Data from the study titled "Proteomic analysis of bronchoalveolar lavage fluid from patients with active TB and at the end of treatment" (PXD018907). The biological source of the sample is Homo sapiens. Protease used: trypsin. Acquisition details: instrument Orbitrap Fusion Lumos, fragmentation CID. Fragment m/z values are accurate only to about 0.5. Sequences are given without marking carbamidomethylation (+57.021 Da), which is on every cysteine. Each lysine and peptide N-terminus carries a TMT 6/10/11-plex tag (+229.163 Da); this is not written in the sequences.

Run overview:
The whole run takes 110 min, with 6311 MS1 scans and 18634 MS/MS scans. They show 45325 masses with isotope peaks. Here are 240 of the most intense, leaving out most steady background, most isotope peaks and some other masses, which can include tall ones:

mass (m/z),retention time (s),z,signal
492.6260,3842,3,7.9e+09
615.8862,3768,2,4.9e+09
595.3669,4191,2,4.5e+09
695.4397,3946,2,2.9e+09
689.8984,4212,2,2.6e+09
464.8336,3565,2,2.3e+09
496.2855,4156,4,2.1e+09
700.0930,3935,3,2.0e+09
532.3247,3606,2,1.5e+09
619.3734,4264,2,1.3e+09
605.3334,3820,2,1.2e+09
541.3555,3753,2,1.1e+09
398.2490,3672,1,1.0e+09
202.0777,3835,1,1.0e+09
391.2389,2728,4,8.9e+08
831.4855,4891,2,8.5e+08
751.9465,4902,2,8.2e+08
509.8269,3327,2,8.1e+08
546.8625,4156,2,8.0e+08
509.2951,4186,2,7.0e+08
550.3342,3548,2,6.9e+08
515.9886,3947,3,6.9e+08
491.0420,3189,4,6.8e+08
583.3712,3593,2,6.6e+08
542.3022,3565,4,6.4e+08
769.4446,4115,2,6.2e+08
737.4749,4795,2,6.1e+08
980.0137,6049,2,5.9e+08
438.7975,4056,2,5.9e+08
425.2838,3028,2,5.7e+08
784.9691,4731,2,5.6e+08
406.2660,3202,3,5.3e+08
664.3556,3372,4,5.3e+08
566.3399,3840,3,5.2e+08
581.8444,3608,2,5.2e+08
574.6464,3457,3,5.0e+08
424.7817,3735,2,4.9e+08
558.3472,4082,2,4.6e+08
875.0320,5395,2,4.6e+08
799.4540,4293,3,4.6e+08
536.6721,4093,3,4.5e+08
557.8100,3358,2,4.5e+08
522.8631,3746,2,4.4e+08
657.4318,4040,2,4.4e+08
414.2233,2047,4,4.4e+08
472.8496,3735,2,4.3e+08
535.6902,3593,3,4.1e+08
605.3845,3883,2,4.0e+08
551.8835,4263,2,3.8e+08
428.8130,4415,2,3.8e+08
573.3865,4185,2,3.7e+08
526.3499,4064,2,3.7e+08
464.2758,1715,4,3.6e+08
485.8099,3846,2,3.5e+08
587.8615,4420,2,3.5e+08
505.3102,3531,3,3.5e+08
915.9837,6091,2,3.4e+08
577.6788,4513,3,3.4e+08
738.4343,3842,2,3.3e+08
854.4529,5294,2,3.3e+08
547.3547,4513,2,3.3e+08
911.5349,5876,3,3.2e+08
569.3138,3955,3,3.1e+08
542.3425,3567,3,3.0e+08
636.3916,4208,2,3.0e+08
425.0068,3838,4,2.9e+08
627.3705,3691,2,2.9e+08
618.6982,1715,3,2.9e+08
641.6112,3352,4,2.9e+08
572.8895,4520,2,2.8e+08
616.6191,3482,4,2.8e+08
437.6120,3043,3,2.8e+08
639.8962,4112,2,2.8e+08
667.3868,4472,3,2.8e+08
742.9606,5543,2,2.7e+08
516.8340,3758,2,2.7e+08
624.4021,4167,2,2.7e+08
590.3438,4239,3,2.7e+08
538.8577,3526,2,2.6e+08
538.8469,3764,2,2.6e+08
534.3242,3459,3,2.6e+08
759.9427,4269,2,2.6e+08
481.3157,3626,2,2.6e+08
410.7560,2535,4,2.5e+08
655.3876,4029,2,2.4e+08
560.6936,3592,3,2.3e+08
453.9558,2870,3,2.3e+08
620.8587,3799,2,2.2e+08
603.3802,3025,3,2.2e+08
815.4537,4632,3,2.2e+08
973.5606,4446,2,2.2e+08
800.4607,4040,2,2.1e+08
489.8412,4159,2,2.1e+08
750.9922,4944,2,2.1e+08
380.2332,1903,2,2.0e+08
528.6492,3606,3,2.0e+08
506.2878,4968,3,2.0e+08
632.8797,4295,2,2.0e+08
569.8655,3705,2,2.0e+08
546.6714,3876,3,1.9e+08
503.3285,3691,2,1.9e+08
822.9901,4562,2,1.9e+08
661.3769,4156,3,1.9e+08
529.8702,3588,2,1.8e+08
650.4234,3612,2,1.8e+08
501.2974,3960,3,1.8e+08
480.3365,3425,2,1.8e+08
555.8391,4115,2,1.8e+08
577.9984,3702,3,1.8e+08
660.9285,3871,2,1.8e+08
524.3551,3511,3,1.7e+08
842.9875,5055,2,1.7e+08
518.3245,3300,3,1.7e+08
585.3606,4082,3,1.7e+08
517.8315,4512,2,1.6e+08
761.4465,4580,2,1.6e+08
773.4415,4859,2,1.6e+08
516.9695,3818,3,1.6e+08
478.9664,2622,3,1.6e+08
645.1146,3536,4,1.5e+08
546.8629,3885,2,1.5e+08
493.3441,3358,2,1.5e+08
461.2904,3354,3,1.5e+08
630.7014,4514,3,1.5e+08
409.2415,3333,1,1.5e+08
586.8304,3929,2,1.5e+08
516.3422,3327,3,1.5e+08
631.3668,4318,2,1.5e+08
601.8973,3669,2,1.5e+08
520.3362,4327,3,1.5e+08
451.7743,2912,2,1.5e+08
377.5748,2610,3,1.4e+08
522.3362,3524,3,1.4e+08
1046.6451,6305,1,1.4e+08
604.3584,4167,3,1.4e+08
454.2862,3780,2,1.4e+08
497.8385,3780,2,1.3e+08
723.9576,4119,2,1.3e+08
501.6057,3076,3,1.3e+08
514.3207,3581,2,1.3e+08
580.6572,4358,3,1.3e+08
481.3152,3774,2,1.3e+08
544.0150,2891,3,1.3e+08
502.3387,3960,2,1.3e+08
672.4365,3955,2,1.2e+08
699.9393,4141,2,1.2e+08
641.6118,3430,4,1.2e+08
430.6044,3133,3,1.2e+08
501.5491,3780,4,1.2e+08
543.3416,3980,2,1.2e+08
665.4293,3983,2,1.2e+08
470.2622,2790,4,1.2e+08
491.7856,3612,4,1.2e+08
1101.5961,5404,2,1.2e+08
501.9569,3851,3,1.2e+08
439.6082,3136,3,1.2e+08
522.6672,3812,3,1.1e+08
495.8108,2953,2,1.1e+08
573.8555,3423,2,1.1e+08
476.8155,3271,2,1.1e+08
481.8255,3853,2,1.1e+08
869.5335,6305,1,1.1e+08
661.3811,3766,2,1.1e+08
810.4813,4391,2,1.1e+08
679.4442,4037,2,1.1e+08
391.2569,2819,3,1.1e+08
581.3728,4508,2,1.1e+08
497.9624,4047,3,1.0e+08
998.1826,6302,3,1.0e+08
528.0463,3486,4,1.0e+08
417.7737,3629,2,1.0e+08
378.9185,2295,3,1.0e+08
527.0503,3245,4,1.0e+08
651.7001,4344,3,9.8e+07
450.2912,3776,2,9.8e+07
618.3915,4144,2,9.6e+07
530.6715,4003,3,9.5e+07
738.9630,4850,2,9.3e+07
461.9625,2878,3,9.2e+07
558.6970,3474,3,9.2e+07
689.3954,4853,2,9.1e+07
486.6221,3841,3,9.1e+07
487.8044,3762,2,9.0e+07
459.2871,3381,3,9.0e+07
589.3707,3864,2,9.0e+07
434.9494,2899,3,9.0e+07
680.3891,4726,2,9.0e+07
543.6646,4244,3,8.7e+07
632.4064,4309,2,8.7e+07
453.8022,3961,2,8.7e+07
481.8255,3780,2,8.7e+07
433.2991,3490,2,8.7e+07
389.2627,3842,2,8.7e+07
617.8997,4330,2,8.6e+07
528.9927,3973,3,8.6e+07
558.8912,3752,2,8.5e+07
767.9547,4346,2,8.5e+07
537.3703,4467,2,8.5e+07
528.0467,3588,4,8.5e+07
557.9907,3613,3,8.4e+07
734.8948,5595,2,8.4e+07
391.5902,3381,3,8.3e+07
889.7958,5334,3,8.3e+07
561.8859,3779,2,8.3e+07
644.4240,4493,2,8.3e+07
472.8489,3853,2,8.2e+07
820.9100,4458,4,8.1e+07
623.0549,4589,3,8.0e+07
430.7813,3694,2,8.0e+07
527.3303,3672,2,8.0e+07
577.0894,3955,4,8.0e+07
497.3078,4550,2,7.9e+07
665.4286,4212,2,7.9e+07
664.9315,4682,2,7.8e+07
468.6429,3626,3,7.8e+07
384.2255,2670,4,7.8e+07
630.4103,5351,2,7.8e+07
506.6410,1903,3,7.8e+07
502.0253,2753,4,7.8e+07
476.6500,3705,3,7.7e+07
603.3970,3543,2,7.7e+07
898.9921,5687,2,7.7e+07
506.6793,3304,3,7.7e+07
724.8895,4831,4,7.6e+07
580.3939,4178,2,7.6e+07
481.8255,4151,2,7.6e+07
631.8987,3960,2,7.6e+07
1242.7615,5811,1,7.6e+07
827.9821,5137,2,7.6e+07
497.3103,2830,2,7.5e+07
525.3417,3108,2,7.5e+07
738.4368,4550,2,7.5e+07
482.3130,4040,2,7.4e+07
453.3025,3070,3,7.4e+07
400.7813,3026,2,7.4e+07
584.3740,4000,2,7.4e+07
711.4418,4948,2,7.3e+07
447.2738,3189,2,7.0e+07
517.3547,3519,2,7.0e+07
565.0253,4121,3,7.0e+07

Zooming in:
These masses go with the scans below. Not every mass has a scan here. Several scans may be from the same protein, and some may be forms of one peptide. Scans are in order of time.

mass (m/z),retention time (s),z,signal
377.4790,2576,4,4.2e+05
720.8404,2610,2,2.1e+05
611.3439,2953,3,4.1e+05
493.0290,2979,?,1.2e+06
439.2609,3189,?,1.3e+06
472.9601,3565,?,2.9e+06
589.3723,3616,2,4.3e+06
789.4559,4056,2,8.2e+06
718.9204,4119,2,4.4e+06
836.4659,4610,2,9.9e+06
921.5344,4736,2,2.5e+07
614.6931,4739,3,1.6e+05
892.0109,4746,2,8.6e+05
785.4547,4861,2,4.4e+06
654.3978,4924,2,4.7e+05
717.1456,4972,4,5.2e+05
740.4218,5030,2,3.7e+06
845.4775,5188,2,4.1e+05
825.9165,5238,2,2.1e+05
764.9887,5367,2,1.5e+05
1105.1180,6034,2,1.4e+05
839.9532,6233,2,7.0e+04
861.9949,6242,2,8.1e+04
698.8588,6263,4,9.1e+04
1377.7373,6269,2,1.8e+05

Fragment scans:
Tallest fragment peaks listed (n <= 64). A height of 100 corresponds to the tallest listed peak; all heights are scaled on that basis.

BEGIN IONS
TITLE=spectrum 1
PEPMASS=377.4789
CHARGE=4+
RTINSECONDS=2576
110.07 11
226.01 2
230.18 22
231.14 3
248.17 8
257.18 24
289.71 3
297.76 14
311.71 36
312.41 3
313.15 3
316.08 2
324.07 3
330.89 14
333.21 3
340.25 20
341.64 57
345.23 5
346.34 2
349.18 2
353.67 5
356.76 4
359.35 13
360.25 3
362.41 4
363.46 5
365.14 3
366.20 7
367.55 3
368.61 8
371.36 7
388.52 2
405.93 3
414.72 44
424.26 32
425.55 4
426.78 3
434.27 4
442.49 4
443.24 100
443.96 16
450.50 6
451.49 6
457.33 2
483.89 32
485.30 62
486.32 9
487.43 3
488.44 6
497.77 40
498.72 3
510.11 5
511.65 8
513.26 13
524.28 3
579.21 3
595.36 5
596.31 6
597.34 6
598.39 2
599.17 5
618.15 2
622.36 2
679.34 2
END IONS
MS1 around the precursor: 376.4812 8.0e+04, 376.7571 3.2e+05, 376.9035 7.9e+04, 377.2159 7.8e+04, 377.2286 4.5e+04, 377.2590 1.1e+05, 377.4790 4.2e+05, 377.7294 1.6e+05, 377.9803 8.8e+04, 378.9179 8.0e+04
Peptide call: LAAHGPAFHK
ID confidence: confident, 99%
From: Bis(5'-adenosyl)-triphosphatase ENPP4 (ENPP4, Q9Y6X5)
Ions assigned: 110.07 (imm(H)); 257.18 (y2 2+); 311.71 (b4 2+); 330.89 (y3 2+); 340.25 (b5 2+); 341.64 (y7 3+); 359.35 (y1-NH3); 360.25 (y1-NH3 iso1); 414.72 (y5 2+); 424.26 (b7 2+); 443.24 (y6 2+); 457.33 (a3); 485.30 (b3); 486.32 (b3 iso1); 497.77 (b8 2+); 511.65 (y7 2+); 513.26 (y2); 622.36 (b4); 679.34 (b5)

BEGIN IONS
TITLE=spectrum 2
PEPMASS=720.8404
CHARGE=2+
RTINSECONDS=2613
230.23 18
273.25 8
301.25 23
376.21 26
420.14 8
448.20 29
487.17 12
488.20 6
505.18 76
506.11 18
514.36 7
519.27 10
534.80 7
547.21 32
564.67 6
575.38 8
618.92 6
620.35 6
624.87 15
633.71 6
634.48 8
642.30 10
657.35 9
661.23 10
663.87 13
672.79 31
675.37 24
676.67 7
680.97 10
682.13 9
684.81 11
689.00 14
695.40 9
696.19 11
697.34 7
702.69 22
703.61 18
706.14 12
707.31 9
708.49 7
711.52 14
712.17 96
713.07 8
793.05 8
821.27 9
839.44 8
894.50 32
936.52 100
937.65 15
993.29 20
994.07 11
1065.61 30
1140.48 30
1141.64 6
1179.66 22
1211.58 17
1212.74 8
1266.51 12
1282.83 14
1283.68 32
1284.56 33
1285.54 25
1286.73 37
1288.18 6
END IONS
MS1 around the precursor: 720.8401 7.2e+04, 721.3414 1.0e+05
Peptide call: AFVNCDENSR
ID confidence: confident, 99%
From: Polymeric immunoglobulin receptor (PIGR, P01833)
Ions assigned: 273.25 (a1); 301.25 (b1); 376.21 (y3); 420.14 (a2); 448.20 (b2); 487.17 (y4-H2O); 505.18 (y4); 506.11 (y4 iso1); 519.27 (a3); 547.21 (b3); 620.35 (y5); 661.23 (b4); 712.17 (parent-H2O 2+); 821.27 (b5); 894.50 (y7); 936.52 (b6); 937.65 (b6 iso1); 993.29 (y8); 1065.61 (b7); 1140.48 (y9); 1141.64 (y9 iso1); 1179.66 (b8); 1266.51 (b9)

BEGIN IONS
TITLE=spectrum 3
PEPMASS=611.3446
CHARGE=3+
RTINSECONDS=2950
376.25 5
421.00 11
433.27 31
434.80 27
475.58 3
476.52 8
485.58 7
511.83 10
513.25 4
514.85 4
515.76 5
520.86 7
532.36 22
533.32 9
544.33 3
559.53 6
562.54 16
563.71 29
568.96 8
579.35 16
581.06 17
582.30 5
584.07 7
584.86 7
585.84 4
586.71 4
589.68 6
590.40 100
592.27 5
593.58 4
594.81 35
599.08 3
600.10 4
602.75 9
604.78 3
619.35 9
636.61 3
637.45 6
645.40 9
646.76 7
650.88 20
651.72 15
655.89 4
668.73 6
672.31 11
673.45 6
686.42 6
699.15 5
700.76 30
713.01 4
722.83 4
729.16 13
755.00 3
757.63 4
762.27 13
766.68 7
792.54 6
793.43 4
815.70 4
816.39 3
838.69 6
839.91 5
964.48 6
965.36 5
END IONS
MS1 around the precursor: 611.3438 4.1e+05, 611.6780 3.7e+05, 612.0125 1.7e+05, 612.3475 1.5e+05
Peptide call: ASM[+15.9949]HPVTAM[+15.9949]LVGK
ID confidence: confident, 99%
From: Leukotriene A-4 hydrolase (LTA4H, P09960)
Ions assigned: 376.25 (y1); 433.27 (y2); 434.80 (b6 2+); 532.36 (y3); 533.32 (y3 iso1); 581.06 (y9 2+); 645.40 (y4); 650.88 (b10 2+); 672.31 (b4); 673.45 (b4 iso1); 700.76 (b11 2+); 729.16 (b12 2+); 792.54 (y5); 793.43 (y5 iso1); 964.48 (y7)

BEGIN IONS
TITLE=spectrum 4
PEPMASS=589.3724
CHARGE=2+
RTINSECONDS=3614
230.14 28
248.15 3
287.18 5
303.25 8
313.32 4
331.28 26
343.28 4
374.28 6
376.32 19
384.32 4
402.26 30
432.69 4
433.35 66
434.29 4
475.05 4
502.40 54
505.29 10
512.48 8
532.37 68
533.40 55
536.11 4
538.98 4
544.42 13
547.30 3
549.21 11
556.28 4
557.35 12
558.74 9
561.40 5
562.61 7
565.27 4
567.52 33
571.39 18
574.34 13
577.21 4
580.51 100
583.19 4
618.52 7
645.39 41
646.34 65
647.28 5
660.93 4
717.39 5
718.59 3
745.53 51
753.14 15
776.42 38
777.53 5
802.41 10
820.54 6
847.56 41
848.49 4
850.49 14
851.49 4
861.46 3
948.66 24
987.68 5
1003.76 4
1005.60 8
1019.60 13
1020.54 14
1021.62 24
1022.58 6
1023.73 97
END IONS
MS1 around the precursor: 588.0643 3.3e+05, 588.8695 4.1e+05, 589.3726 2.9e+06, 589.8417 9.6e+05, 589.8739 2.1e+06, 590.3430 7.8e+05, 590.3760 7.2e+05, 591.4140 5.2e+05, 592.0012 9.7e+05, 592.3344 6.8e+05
Relative to scan 3, this peptide measures about 654.28 Da lighter. Recurring here: that scan's y1, y2, y3 and y4.
Peptide call: TAMLVGK
ID confidence: confident, 99%
From: Leukotriene A-4 hydrolase (LTA4H, P09960)
Ions assigned: 303.25 (a1); 331.28 (b1); 374.28 (a2); 376.32 (y1); 384.32 (b2-H2O); 402.26 (b2); 433.35 (y2); 434.29 (y2 iso1); 505.29 (a3); 532.37 (y3); 580.51 (parent-H2O 2+); 645.39 (y4); 646.34 (b4); 647.28 (b4 iso1); 745.53 (b5); 776.42 (y5); 777.53 (y5 iso1); 802.41 (b6); 847.56 (y6); 848.49 (y6 iso1)

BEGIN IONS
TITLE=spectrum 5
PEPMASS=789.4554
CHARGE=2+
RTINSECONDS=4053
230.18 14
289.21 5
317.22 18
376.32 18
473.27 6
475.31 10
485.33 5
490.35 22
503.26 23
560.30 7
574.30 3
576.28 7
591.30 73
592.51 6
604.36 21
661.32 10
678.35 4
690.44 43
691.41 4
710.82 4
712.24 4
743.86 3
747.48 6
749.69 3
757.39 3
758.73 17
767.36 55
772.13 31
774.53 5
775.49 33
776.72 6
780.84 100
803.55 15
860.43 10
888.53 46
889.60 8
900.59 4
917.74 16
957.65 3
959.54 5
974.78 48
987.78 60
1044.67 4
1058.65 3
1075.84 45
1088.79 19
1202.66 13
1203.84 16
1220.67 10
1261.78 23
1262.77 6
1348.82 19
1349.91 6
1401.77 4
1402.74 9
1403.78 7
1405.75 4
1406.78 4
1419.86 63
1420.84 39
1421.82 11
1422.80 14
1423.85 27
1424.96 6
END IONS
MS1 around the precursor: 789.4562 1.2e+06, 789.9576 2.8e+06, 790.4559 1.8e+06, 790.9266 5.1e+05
Peptide call: SWTGNLVTNK
ID confidence: confident, 99%
From: Leukotriene A-4 hydrolase (LTA4H, P09960)
Ions assigned: 289.21 (a1); 317.22 (b1); 376.32 (y1); 473.27 (y2-NH3); 475.31 (a2); 485.33 (b2-H2O); 490.35 (y2); 503.26 (b2); 574.30 (y3-NH3); 576.28 (a3); 591.30 (y3); 604.36 (b3); 661.32 (b4); 690.44 (y4); 691.41 (y4 iso1); 747.48 (a5); 757.39 (b5-H2O); 775.49 (b5); 780.84 (parent-H2O 2+); 803.55 (y5); 888.53 (b6); 889.60 (b6 iso1); 900.59 (y6-NH3); 917.74 (y6); 957.65 (y7-NH3); 959.54 (a7); 974.78 (y7); 987.78 (b7); 1058.65 (y8-NH3); 1075.84 (y8); 1088.79 (b8); 1202.66 (b9); 1261.78 (y9); 1262.77 (y9 iso1)

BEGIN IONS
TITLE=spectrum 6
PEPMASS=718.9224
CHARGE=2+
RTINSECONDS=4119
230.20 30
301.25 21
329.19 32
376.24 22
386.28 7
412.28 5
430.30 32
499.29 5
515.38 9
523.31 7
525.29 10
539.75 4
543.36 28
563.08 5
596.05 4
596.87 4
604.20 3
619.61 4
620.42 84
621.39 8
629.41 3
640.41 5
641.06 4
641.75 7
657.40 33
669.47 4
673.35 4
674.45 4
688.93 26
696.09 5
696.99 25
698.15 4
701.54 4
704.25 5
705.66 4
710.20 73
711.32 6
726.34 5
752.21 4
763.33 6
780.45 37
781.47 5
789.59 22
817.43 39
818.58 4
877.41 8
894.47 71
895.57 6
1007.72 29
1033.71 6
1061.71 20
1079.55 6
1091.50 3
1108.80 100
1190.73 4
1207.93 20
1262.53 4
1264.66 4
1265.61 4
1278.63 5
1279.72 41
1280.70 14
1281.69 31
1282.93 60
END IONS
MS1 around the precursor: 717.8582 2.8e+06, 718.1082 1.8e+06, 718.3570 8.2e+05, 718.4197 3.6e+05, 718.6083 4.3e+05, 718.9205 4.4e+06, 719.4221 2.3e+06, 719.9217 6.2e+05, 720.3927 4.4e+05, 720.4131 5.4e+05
Peptide call: VTINCPFK
ID confidence: confident, 99%
From: Polymeric immunoglobulin receptor (PIGR, P01833)
Ions assigned: 301.25 (a1); 329.19 (b1); 376.24 (y1); 412.28 (b2-H2O); 430.30 (b2); 515.38 (a3); 523.31 (y2); 525.29 (b3-H2O); 543.36 (b3); 620.42 (y3); 621.39 (y3 iso1); 629.41 (a4); 640.41 (b4-NH3); 657.40 (b4); 710.20 (parent-H2O 2+); 763.33 (y4-NH3); 780.45 (y4); 781.47 (y4 iso1); 817.43 (b5); 818.58 (b5 iso1); 877.41 (y5-NH3); 894.47 (y5); 895.57 (y5 iso1); 1007.72 (y6); 1061.71 (b7); 1091.50 (y7-NH3); 1108.80 (y7)

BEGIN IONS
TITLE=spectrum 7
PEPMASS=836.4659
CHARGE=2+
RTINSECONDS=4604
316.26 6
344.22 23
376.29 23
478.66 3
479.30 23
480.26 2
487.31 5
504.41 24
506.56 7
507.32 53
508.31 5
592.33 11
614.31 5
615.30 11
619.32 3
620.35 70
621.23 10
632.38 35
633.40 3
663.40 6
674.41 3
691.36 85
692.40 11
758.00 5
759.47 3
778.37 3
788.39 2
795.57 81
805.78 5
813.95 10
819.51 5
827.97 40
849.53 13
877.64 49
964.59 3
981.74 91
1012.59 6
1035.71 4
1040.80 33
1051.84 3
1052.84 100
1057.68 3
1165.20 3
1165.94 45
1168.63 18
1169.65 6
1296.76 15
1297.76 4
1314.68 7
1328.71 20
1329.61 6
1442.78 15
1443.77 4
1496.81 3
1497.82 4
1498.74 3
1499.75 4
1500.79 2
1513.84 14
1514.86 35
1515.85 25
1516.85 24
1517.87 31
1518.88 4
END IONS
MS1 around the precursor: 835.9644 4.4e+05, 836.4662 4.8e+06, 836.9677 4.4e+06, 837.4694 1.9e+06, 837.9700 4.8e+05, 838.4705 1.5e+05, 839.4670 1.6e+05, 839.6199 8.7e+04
Peptide call: NYLAWYQQK
ID confidence: confident, 99%
From: Immunoglobulin kappa variable 4-1 (IGKV4-1, P06312) (or a close relative)
Ions assigned: 316.26 (a1); 344.22 (b1); 376.29 (y1); 479.30 (a2); 487.31 (y2-NH3); 504.41 (y2); 507.32 (b2); 508.31 (b2 iso1); 592.33 (a3); 614.31 (y3-H2O); 615.30 (y3-NH3); 620.35 (b3); 621.23 (b3 iso1); 632.38 (y3); 633.40 (y3 iso1); 663.40 (a4); 674.41 (b4-NH3); 691.36 (b4); 692.40 (b4 iso1); 778.37 (y4-NH3); 795.57 (y4); 849.53 (a5); 877.64 (b5); 964.59 (y5-NH3); 981.74 (y5); 1012.59 (a6); 1035.71 (y6-NH3); 1040.80 (b6); 1052.84 (y6); 1165.94 (y7); 1168.63 (b7); 1169.65 (b7 iso1); 1296.76 (b8); 1297.76 (b8 iso1); 1328.71 (y8); 1329.61 (y8 iso1)

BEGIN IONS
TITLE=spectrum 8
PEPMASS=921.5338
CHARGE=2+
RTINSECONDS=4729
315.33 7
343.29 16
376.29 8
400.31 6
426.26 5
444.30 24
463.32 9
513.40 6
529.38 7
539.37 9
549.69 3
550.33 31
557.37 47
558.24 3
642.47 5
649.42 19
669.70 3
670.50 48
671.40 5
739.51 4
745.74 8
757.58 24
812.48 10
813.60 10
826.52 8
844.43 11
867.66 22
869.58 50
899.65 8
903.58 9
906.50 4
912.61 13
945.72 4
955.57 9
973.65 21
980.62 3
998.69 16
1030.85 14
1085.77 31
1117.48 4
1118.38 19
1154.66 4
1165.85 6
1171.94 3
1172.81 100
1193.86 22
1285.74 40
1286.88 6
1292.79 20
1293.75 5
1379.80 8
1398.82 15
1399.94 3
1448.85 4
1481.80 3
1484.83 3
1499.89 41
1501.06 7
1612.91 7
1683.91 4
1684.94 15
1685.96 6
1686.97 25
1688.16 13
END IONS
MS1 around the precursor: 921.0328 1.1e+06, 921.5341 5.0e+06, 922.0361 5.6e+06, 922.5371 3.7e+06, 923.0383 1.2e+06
Peptide call: ITLISSEGYVSSK
ID confidence: confident, 99%
From: Polymeric immunoglobulin receptor (PIGR, P01833)
Ions assigned: 315.33 (a1); 343.29 (b1); 376.29 (y1); 444.30 (b2); 463.32 (y2); 529.38 (a3); 539.37 (b3-H2O); 550.33 (y3); 557.37 (b3); 558.24 (b3 iso1); 642.47 (a4); 649.42 (y4); 670.50 (b4); 671.40 (b4 iso1); 739.51 (b5-H2O); 757.58 (b5); 812.48 (y5); 826.52 (b6-H2O); 869.58 (y6); 912.61 (parent-H2O 2+); 945.72 (a7); 955.57 (b7-H2O); 973.65 (b7); 980.62 (y7-H2O); 998.69 (y7); 1085.77 (y8); 1154.66 (y9-H2O); 1172.81 (y9); 1193.86 (b9); 1285.74 (y10); 1286.88 (y10 iso1); 1292.79 (b10); 1293.75 (b10 iso1); 1379.80 (b11); 1398.82 (y11); 1399.94 (y11 iso1); 1448.85 (b12-H2O); 1481.80 (y12-H2O); 1499.89 (y12); 1501.06 (y12 iso1)

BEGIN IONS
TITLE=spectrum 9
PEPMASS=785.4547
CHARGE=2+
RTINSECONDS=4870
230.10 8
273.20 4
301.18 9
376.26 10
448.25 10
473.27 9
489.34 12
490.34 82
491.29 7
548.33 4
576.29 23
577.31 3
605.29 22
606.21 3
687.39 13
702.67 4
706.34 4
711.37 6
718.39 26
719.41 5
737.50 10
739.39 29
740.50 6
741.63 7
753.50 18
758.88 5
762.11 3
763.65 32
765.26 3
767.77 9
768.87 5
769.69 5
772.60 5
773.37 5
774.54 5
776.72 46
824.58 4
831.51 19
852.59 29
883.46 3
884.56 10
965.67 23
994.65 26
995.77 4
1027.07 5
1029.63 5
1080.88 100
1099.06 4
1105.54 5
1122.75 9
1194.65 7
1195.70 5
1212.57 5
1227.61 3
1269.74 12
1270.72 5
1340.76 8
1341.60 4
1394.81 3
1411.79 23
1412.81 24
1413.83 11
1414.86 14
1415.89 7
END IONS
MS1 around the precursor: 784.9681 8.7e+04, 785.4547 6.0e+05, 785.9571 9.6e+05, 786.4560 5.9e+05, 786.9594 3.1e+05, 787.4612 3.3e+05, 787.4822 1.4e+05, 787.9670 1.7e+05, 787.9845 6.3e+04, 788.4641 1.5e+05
Peptide call: AFQYIIDNK
ID confidence: confident, 99%
From: Cathepsin S (CTSS, P25774)
Ions assigned: 273.20 (a1); 301.18 (b1); 376.26 (y1); 448.25 (b2); 473.27 (y2-NH3); 490.34 (y2); 491.29 (y2 iso1); 548.33 (a3); 576.29 (b3); 577.31 (b3 iso1); 605.29 (y3); 606.21 (y3 iso1); 711.37 (a4); 718.39 (y4); 719.41 (y4 iso1); 739.39 (b4); 740.50 (b4 iso1); 776.72 (parent-H2O 2+); 824.58 (a5); 831.51 (y5); 852.59 (b5); 965.67 (b6); 994.65 (y6); 995.77 (y6 iso1); 1105.54 (y7-NH3); 1122.75 (y7); 1194.65 (b8); 1195.70 (b8 iso1); 1269.74 (y8); 1270.72 (y8 iso1)

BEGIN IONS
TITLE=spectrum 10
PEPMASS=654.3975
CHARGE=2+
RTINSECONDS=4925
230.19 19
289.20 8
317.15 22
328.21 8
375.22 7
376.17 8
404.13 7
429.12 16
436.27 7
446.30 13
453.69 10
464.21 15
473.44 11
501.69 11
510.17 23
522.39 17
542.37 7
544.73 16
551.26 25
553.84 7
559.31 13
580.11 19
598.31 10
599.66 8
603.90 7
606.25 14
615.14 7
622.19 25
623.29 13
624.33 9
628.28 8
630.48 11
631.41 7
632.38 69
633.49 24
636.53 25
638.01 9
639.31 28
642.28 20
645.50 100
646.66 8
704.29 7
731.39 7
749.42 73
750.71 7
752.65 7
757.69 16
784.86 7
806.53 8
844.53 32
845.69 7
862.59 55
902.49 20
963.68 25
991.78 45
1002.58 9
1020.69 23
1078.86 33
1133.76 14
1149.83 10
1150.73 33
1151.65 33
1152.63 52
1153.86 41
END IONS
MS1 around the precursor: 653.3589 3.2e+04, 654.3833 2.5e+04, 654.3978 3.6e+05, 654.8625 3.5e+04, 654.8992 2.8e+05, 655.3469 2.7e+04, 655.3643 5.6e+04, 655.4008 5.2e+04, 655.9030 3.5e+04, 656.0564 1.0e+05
Peptide call: SFSVVITGLR
ID confidence: confident, 99%
From: Polymeric immunoglobulin receptor (PIGR, P01833)
Ions assigned: 289.20 (a1); 317.15 (b1); 328.21 (y3-NH3); 436.27 (a2); 446.30 (y4 or b2-H2O); 464.21 (b2); 542.37 (y5-NH3); 551.26 (b3); 559.31 (y5); 632.38 (b4-H2O); 633.49 (b4-H2O iso1); 645.50 (parent-H2O 2+); 731.39 (b5-H2O); 749.42 (b5); 757.69 (y7); 844.53 (y8); 845.69 (y8 iso1); 862.59 (b6); 963.68 (b7); 991.78 (y9); 1002.58 (b8-H2O); 1020.69 (b8); 1133.76 (b9)

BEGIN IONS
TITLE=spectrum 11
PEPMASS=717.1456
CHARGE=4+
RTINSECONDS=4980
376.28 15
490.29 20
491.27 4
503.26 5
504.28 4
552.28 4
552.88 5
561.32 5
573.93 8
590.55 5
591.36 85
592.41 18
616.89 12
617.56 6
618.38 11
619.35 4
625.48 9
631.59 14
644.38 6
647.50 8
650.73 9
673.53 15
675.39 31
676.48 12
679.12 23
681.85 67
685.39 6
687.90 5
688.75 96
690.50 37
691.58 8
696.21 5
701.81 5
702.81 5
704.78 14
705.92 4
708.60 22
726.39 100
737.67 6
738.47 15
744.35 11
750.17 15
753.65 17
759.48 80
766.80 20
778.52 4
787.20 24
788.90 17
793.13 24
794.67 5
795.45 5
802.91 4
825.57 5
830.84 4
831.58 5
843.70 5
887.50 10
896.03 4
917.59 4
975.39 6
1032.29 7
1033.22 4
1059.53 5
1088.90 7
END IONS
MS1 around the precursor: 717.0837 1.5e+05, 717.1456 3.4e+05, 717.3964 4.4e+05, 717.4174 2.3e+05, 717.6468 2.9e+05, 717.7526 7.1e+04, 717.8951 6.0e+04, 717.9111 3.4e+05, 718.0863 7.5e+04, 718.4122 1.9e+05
Relative to scan 5, the neutral mass is about 1287.66 Da heavier. Shared peaks include that scan's y1, y2, y3, y4 and y6.
Peptide call: SLSNVIAHEISHSWTGNLVTNK
ID confidence: confident, 99%
From: Leukotriene A-4 hydrolase (LTA4H, P09960)
Ions assigned: 376.28 (y1); 490.29 (y2); 491.27 (y2 iso1); 591.36 (y3); 592.41 (y3 iso1); 631.59 (y9 2+ or b15 3+); 681.85 (b11-H2O 2+); 688.75 (b17 3+); 690.50 (y4); 691.58 (y4 iso1); 726.39 (b18 3+); 759.48 (b12 2+); 787.20 (y12 2+); 802.91 (b13 2+); 825.57 (b6-H2O); 896.03 (b14 2+); 917.59 (y6)

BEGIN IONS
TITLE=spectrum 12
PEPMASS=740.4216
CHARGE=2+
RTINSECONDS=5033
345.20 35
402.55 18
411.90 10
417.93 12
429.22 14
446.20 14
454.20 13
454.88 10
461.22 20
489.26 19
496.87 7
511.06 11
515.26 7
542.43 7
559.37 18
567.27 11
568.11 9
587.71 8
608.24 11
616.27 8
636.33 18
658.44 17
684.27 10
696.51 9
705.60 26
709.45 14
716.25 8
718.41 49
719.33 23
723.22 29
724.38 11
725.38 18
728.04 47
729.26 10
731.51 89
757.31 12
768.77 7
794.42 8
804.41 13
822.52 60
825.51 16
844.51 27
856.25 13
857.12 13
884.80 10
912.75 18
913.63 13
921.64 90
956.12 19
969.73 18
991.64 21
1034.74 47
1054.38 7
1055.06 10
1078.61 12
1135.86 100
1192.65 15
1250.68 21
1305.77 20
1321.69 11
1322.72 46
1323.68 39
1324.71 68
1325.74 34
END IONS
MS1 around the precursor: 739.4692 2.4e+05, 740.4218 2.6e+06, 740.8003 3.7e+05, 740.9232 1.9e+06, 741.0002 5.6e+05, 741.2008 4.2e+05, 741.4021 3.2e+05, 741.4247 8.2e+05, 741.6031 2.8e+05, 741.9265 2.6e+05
Compared with scan 10, the neutral mass is about 172.05 Da heavier. The peaks in common include scan 10's y5, y7, y8 and y9. Moved by the same mass: scan 10's b1 to 489.26 (b3 here), b2 to 636.33 (b4 here), b3 to 723.22 (b5 here), b5 to 921.64 (b7 here), b6 to 1034.74 (b8 here).
Peptide call: DGSFSVVITGLR
ID confidence: confident, 99%
From: Polymeric immunoglobulin receptor (PIGR, P01833)
Ions assigned: 345.20 (y3 or b1); 429.22 (y4-NH3); 446.20 (y4); 461.22 (a3); 489.26 (b3); 542.43 (y5-NH3); 559.37 (y5); 608.24 (a4); 636.33 (b4); 658.44 (y6); 723.22 (b5); 724.38 (b5 iso1); 731.51 (parent-H2O 2+); 757.31 (y7); 804.41 (b6-H2O); 822.52 (b6); 844.51 (y8); 921.64 (b7); 991.64 (y9); 1034.74 (b8); 1078.61 (y10); 1135.86 (y11); 1192.65 (b10); 1305.77 (b11)

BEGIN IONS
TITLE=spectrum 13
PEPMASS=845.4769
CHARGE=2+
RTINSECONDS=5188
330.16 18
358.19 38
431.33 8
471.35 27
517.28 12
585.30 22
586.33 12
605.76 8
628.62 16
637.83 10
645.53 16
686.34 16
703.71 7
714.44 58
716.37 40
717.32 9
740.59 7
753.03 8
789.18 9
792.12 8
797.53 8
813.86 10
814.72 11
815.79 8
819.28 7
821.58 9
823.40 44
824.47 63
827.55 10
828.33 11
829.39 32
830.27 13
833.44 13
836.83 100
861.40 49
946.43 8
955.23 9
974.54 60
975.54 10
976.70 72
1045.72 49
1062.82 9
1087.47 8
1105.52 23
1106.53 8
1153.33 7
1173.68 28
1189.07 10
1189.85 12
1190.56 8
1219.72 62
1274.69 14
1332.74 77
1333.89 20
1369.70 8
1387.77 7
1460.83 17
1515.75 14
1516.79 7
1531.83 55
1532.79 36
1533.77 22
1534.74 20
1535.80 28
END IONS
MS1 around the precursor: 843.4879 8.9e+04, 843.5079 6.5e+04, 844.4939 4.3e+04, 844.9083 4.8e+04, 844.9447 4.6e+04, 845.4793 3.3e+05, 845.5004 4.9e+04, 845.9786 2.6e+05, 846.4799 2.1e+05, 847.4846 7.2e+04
Peptide call: QLNEFLAQTLQR
ID confidence: confident, 99%
From: Leukotriene A-4 hydrolase (LTA4H, P09960)
Ions assigned: 330.16 (a1); 358.19 (b1); 471.35 (b2); 517.28 (y4); 585.30 (b3); 645.53 (y5); 686.34 (a4); 714.44 (b4); 716.37 (y6); 717.32 (y6 iso1); 829.39 (y7); 830.27 (y7 iso1); 833.44 (a5); 836.83 (parent-H2O 2+); 861.40 (b5); 946.43 (a6); 974.54 (b6); 975.54 (b6 iso1); 976.70 (y8); 1045.72 (b7); 1105.52 (y9); 1106.53 (y9 iso1); 1173.68 (b8); 1219.72 (y10); 1274.69 (b9); 1332.74 (y11); 1333.89 (y11 iso1); 1369.70 (b10-H2O); 1387.77 (b10); 1515.75 (b11); 1516.79 (b11 iso1)

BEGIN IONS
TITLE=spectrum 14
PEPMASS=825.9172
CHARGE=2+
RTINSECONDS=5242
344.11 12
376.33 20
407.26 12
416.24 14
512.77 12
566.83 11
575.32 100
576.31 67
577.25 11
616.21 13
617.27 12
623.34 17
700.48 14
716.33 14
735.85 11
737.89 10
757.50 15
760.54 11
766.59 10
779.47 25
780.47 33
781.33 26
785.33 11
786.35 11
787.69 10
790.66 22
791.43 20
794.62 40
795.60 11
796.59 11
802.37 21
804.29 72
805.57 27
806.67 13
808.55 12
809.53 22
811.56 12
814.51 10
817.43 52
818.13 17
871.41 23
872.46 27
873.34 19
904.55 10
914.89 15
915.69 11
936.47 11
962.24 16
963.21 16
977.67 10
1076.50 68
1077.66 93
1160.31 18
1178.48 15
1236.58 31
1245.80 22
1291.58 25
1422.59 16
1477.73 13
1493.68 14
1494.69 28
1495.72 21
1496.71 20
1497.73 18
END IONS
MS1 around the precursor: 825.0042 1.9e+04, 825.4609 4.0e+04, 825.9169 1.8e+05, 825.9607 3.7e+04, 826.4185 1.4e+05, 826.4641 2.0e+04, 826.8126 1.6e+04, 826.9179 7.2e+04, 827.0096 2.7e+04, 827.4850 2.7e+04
Peptide call: WCLTNGDTLWR
ID confidence: confident, 98%
From: Polymeric immunoglobulin receptor (PIGR, P01833)
Ions assigned: 344.11 (y2-NH3); 416.24 (b1); 575.32 (y4); 790.66 (b4); 904.55 (b5); 1076.50 (b7)

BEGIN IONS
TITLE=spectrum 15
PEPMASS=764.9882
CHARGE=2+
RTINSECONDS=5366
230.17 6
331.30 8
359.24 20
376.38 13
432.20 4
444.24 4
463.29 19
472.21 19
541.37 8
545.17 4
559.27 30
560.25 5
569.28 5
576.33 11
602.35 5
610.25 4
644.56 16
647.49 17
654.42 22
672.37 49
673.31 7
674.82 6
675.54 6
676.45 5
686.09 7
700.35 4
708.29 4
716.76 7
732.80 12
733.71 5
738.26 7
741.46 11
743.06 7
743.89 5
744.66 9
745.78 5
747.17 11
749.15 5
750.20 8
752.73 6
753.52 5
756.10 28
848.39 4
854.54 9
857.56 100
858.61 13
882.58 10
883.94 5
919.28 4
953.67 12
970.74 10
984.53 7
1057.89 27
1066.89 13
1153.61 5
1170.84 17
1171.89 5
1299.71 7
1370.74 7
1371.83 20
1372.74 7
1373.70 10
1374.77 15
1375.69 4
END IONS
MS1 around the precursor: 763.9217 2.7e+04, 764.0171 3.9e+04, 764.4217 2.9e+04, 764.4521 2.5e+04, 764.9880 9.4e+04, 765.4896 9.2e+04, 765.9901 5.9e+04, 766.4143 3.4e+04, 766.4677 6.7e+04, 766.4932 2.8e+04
Peptide call: EISLPIALSK
ID confidence: confident, 99%
From: Leukotriene A-4 hydrolase (LTA4H, P09960)
Ions assigned: 331.30 (a1); 359.24 (b1); 376.38 (y1); 444.24 (a2); 463.29 (y2); 472.21 (b2); 541.37 (b3-H2O); 559.27 (b3); 560.25 (b3 iso1); 576.33 (y3); 644.56 (a4); 647.49 (y4); 654.42 (b4-H2O); 672.37 (b4); 673.31 (b4 iso1); 741.46 (a5); 756.10 (parent-H2O 2+); 854.54 (a6); 857.56 (y6); 858.61 (y6 iso1); 882.58 (b6); 953.67 (b7); 970.74 (y7); 1057.89 (y8); 1066.89 (b8); 1153.61 (b9); 1170.84 (y9); 1171.89 (y9 iso1)

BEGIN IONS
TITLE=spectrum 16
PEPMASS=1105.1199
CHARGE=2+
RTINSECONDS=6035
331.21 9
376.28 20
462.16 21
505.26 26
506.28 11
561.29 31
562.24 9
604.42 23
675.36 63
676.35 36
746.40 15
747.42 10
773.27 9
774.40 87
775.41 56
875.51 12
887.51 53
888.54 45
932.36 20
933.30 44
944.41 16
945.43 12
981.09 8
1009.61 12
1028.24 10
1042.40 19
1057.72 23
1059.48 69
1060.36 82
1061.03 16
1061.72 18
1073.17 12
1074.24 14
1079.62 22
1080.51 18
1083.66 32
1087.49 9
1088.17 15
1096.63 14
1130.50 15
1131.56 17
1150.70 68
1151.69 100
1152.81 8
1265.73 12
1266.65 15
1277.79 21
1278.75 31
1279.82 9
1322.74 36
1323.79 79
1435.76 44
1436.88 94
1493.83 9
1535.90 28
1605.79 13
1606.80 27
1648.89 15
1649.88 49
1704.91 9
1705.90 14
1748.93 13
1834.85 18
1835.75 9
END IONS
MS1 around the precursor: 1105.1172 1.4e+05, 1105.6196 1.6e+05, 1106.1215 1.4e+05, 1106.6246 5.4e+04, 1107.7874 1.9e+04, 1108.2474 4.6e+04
Peptide call: TMVNVLGDAFGTGIVEK
ID confidence: confident, 99%
From: Excitatory amino acid transporter 3 (SLC1A1, P43005)
Ions assigned: 331.21 (b1); 376.28 (y1); 462.16 (b2); 505.26 (y2); 506.28 (y2 iso1); 561.29 (b3); 562.24 (b3 iso1); 604.42 (y3); 675.36 (b4); 676.35 (b4 iso1); 746.40 (a5); 774.40 (b5 or y5); 875.51 (y6); 887.51 (b6); 944.41 (b7); 945.43 (b7 iso1); 1059.48 (b8); 1079.62 (y8); 1080.51 (y8 iso1); 1130.50 (b9); 1150.70 (y9); 1265.73 (y10); 1277.79 (b10); 1322.74 (y11); 1435.76 (y12); 1605.79 (b14); 1648.89 (y14); 1704.91 (b15)

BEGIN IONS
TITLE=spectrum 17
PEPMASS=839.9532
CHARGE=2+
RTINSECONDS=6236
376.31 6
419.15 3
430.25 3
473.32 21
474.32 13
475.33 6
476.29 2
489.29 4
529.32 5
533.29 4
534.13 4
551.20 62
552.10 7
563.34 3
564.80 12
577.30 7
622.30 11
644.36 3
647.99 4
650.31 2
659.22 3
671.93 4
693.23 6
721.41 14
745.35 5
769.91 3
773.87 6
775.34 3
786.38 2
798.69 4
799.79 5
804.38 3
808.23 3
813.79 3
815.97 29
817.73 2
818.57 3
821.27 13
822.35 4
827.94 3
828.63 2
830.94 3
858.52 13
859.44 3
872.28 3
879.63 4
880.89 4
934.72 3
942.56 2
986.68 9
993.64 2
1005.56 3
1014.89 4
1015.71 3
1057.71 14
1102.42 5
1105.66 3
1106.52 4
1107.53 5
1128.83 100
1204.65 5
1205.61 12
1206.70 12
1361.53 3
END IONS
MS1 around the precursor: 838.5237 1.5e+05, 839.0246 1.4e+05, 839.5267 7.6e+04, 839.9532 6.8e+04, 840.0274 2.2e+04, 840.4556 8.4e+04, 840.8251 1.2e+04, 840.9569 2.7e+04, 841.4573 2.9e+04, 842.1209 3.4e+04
Peptide call: ISFPAIQAAPSFSN
ID confidence: confident, 99%
From: Tryptophan--tRNA ligase, cytoplasmic (WARS1, P23381)
Ions assigned: 430.25 (b2); 533.29 (y5-H2O); 534.13 (y5-NH3); 551.20 (y5); 552.10 (y5 iso1); 577.30 (b3); 622.30 (y6); 693.23 (y7); 745.35 (b5); 804.38 (y8-NH3); 821.27 (y8); 822.35 (y8 iso1); 858.52 (b6); 859.44 (b6 iso1); 986.68 (b7); 1005.56 (y10); 1057.71 (b8); 1102.42 (y11); 1128.83 (b9)

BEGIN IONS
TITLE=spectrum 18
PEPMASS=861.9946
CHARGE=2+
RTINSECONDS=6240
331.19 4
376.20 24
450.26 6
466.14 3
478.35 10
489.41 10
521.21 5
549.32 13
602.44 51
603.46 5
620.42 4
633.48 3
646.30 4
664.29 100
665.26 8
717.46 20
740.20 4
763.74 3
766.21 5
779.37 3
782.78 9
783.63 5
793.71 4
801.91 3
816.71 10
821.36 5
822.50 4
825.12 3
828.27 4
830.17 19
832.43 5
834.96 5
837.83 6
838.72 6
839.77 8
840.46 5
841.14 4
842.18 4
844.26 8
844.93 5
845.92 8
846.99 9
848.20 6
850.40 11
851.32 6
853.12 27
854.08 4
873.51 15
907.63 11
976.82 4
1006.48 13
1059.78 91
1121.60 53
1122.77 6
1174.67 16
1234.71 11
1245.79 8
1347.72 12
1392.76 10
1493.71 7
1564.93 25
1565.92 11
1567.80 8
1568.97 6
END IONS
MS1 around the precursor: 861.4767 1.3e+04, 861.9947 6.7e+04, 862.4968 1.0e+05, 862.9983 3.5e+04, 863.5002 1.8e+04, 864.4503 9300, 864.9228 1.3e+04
Peptide call: TFADWGVDLLK
ID confidence: confident, 99%
From: Alpha-galactosidase A (GLA, P06280)
Ions assigned: 331.19 (b1); 376.20 (y1); 450.26 (a2); 478.35 (b2); 489.41 (y2); 549.32 (b3); 602.44 (y3); 603.46 (y3 iso1); 646.30 (b4-H2O); 664.29 (b4); 665.26 (b4 iso1); 717.46 (y4); 816.71 (y5); 832.43 (b5-H2O); 850.40 (b5); 851.32 (b5 iso1); 853.12 (parent-H2O 2+); 873.51 (y6); 907.63 (b6); 1006.48 (b7); 1059.78 (y7); 1121.60 (b8); 1122.77 (b8 iso1); 1174.67 (y8); 1234.71 (b9); 1245.79 (y9); 1347.72 (b10); 1392.76 (y10)

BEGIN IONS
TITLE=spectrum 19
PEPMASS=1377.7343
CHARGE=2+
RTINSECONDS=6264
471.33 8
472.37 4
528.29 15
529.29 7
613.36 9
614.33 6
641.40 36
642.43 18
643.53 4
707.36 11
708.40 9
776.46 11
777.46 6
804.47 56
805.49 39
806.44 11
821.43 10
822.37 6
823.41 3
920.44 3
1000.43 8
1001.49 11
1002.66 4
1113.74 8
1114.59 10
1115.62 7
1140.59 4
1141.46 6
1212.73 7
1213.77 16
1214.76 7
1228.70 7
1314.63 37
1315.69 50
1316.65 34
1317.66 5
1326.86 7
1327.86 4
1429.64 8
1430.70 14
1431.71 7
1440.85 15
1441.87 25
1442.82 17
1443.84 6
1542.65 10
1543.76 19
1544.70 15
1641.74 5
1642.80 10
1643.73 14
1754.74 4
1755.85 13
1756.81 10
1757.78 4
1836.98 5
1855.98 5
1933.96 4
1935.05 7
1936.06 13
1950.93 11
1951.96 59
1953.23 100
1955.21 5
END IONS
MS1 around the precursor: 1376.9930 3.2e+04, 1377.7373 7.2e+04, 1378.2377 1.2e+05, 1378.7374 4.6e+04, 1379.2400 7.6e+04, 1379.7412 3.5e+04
Peptide call: QIGLYPVLVIDSSGYVNPNYTGR
ID confidence: confident, 99%
From: Polymeric immunoglobulin receptor (PIGR, P01833)
Ions assigned: 471.33 (b2); 472.37 (b2 iso1); 528.29 (b3); 529.29 (b3 iso1); 613.36 (a4); 641.40 (b4); 642.43 (b4 iso1); 707.36 (y6); 776.46 (a5); 804.47 (b5); 821.43 (y7); 822.37 (y7 iso1); 920.44 (y8); 1113.74 (b8); 1140.59 (y10); 1212.73 (b9); 1314.63 (y12); 1429.64 (y13); 1440.85 (b11); 1542.65 (y14); 1641.74 (y15); 1754.74 (y16); 1836.98 (y17-NH3); 1950.93 (y18)

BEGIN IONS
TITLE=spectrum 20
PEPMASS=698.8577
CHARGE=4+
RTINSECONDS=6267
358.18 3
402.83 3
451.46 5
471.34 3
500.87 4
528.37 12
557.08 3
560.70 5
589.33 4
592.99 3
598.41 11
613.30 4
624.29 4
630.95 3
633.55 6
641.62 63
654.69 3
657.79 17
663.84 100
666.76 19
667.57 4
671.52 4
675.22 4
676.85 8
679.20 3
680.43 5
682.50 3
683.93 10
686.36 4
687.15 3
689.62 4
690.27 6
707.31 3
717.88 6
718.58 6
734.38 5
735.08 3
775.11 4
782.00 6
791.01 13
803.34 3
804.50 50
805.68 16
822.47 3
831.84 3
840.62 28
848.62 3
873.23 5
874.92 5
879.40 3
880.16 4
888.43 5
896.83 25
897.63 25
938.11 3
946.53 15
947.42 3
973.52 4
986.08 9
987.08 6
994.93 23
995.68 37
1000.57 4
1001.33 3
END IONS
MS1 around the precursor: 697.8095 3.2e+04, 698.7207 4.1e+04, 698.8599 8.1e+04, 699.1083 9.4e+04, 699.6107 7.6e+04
Peptide call: not identified

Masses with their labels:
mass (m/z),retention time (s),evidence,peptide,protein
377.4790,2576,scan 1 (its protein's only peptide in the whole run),LAAHGPAFHK,ENPP4 (rests on one peptide)
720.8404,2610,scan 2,AFVNCDENSR,PIGR
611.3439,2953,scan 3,ASM[+15.9949]HPVTAM[+15.9949]LVGK,LTA4H
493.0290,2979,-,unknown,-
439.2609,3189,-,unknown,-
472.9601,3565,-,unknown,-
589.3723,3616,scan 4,TAMLVGK,LTA4H
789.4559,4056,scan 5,SWTGNLVTNK,LTA4H
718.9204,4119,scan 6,VTINCPFK,PIGR
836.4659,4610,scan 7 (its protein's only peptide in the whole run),NYLAWYQQK,IGKV4-1 (or a close relative) (rests on one peptide)
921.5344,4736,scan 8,ITLISSEGYVSSK,PIGR
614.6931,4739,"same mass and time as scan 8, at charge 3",ITLISSEGYVSSK,PIGR
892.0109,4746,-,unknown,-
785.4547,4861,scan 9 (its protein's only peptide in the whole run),AFQYIIDNK,CTSS (rests on one peptide)
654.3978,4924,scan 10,SFSVVITGLR,PIGR
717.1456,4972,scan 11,SLSNVIAHEISHSWTGNLVTNK,LTA4H
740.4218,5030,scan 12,DGSFSVVITGLR,PIGR
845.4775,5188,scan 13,QLNEFLAQTLQR,LTA4H
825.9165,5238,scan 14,WCLTNGDTLWR,PIGR
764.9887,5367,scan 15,EISLPIALSK,LTA4H
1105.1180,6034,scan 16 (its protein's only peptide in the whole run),TMVNVLGDAFGTGIVEK,SLC1A1 (rests on one peptide)
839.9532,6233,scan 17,ISFPAIQAAPSFSN,WARS1
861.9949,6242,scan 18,TFADWGVDLLK,GLA
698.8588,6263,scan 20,unknown,-
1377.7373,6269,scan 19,QIGLYPVLVIDSSGYVNPNYTGR,PIGR

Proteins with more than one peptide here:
- Scans 2, 6, 8, 10, 12, 14 and 19: 7 peptides of Polymeric immunoglobulin receptor (PIGR, P01833). These scans cover residues 65-77, 148-155, 168-190, 305-316, 440-450 and 516-525 of its 764 residues.
- Scans 3, 4, 5, 11, 13 and 15: 6 peptides of Leukotriene A-4 hydrolase (LTA4H, P09960). These scans cover residues 88-97, 289-310, 499-510 and 594-606 of its 611 residues.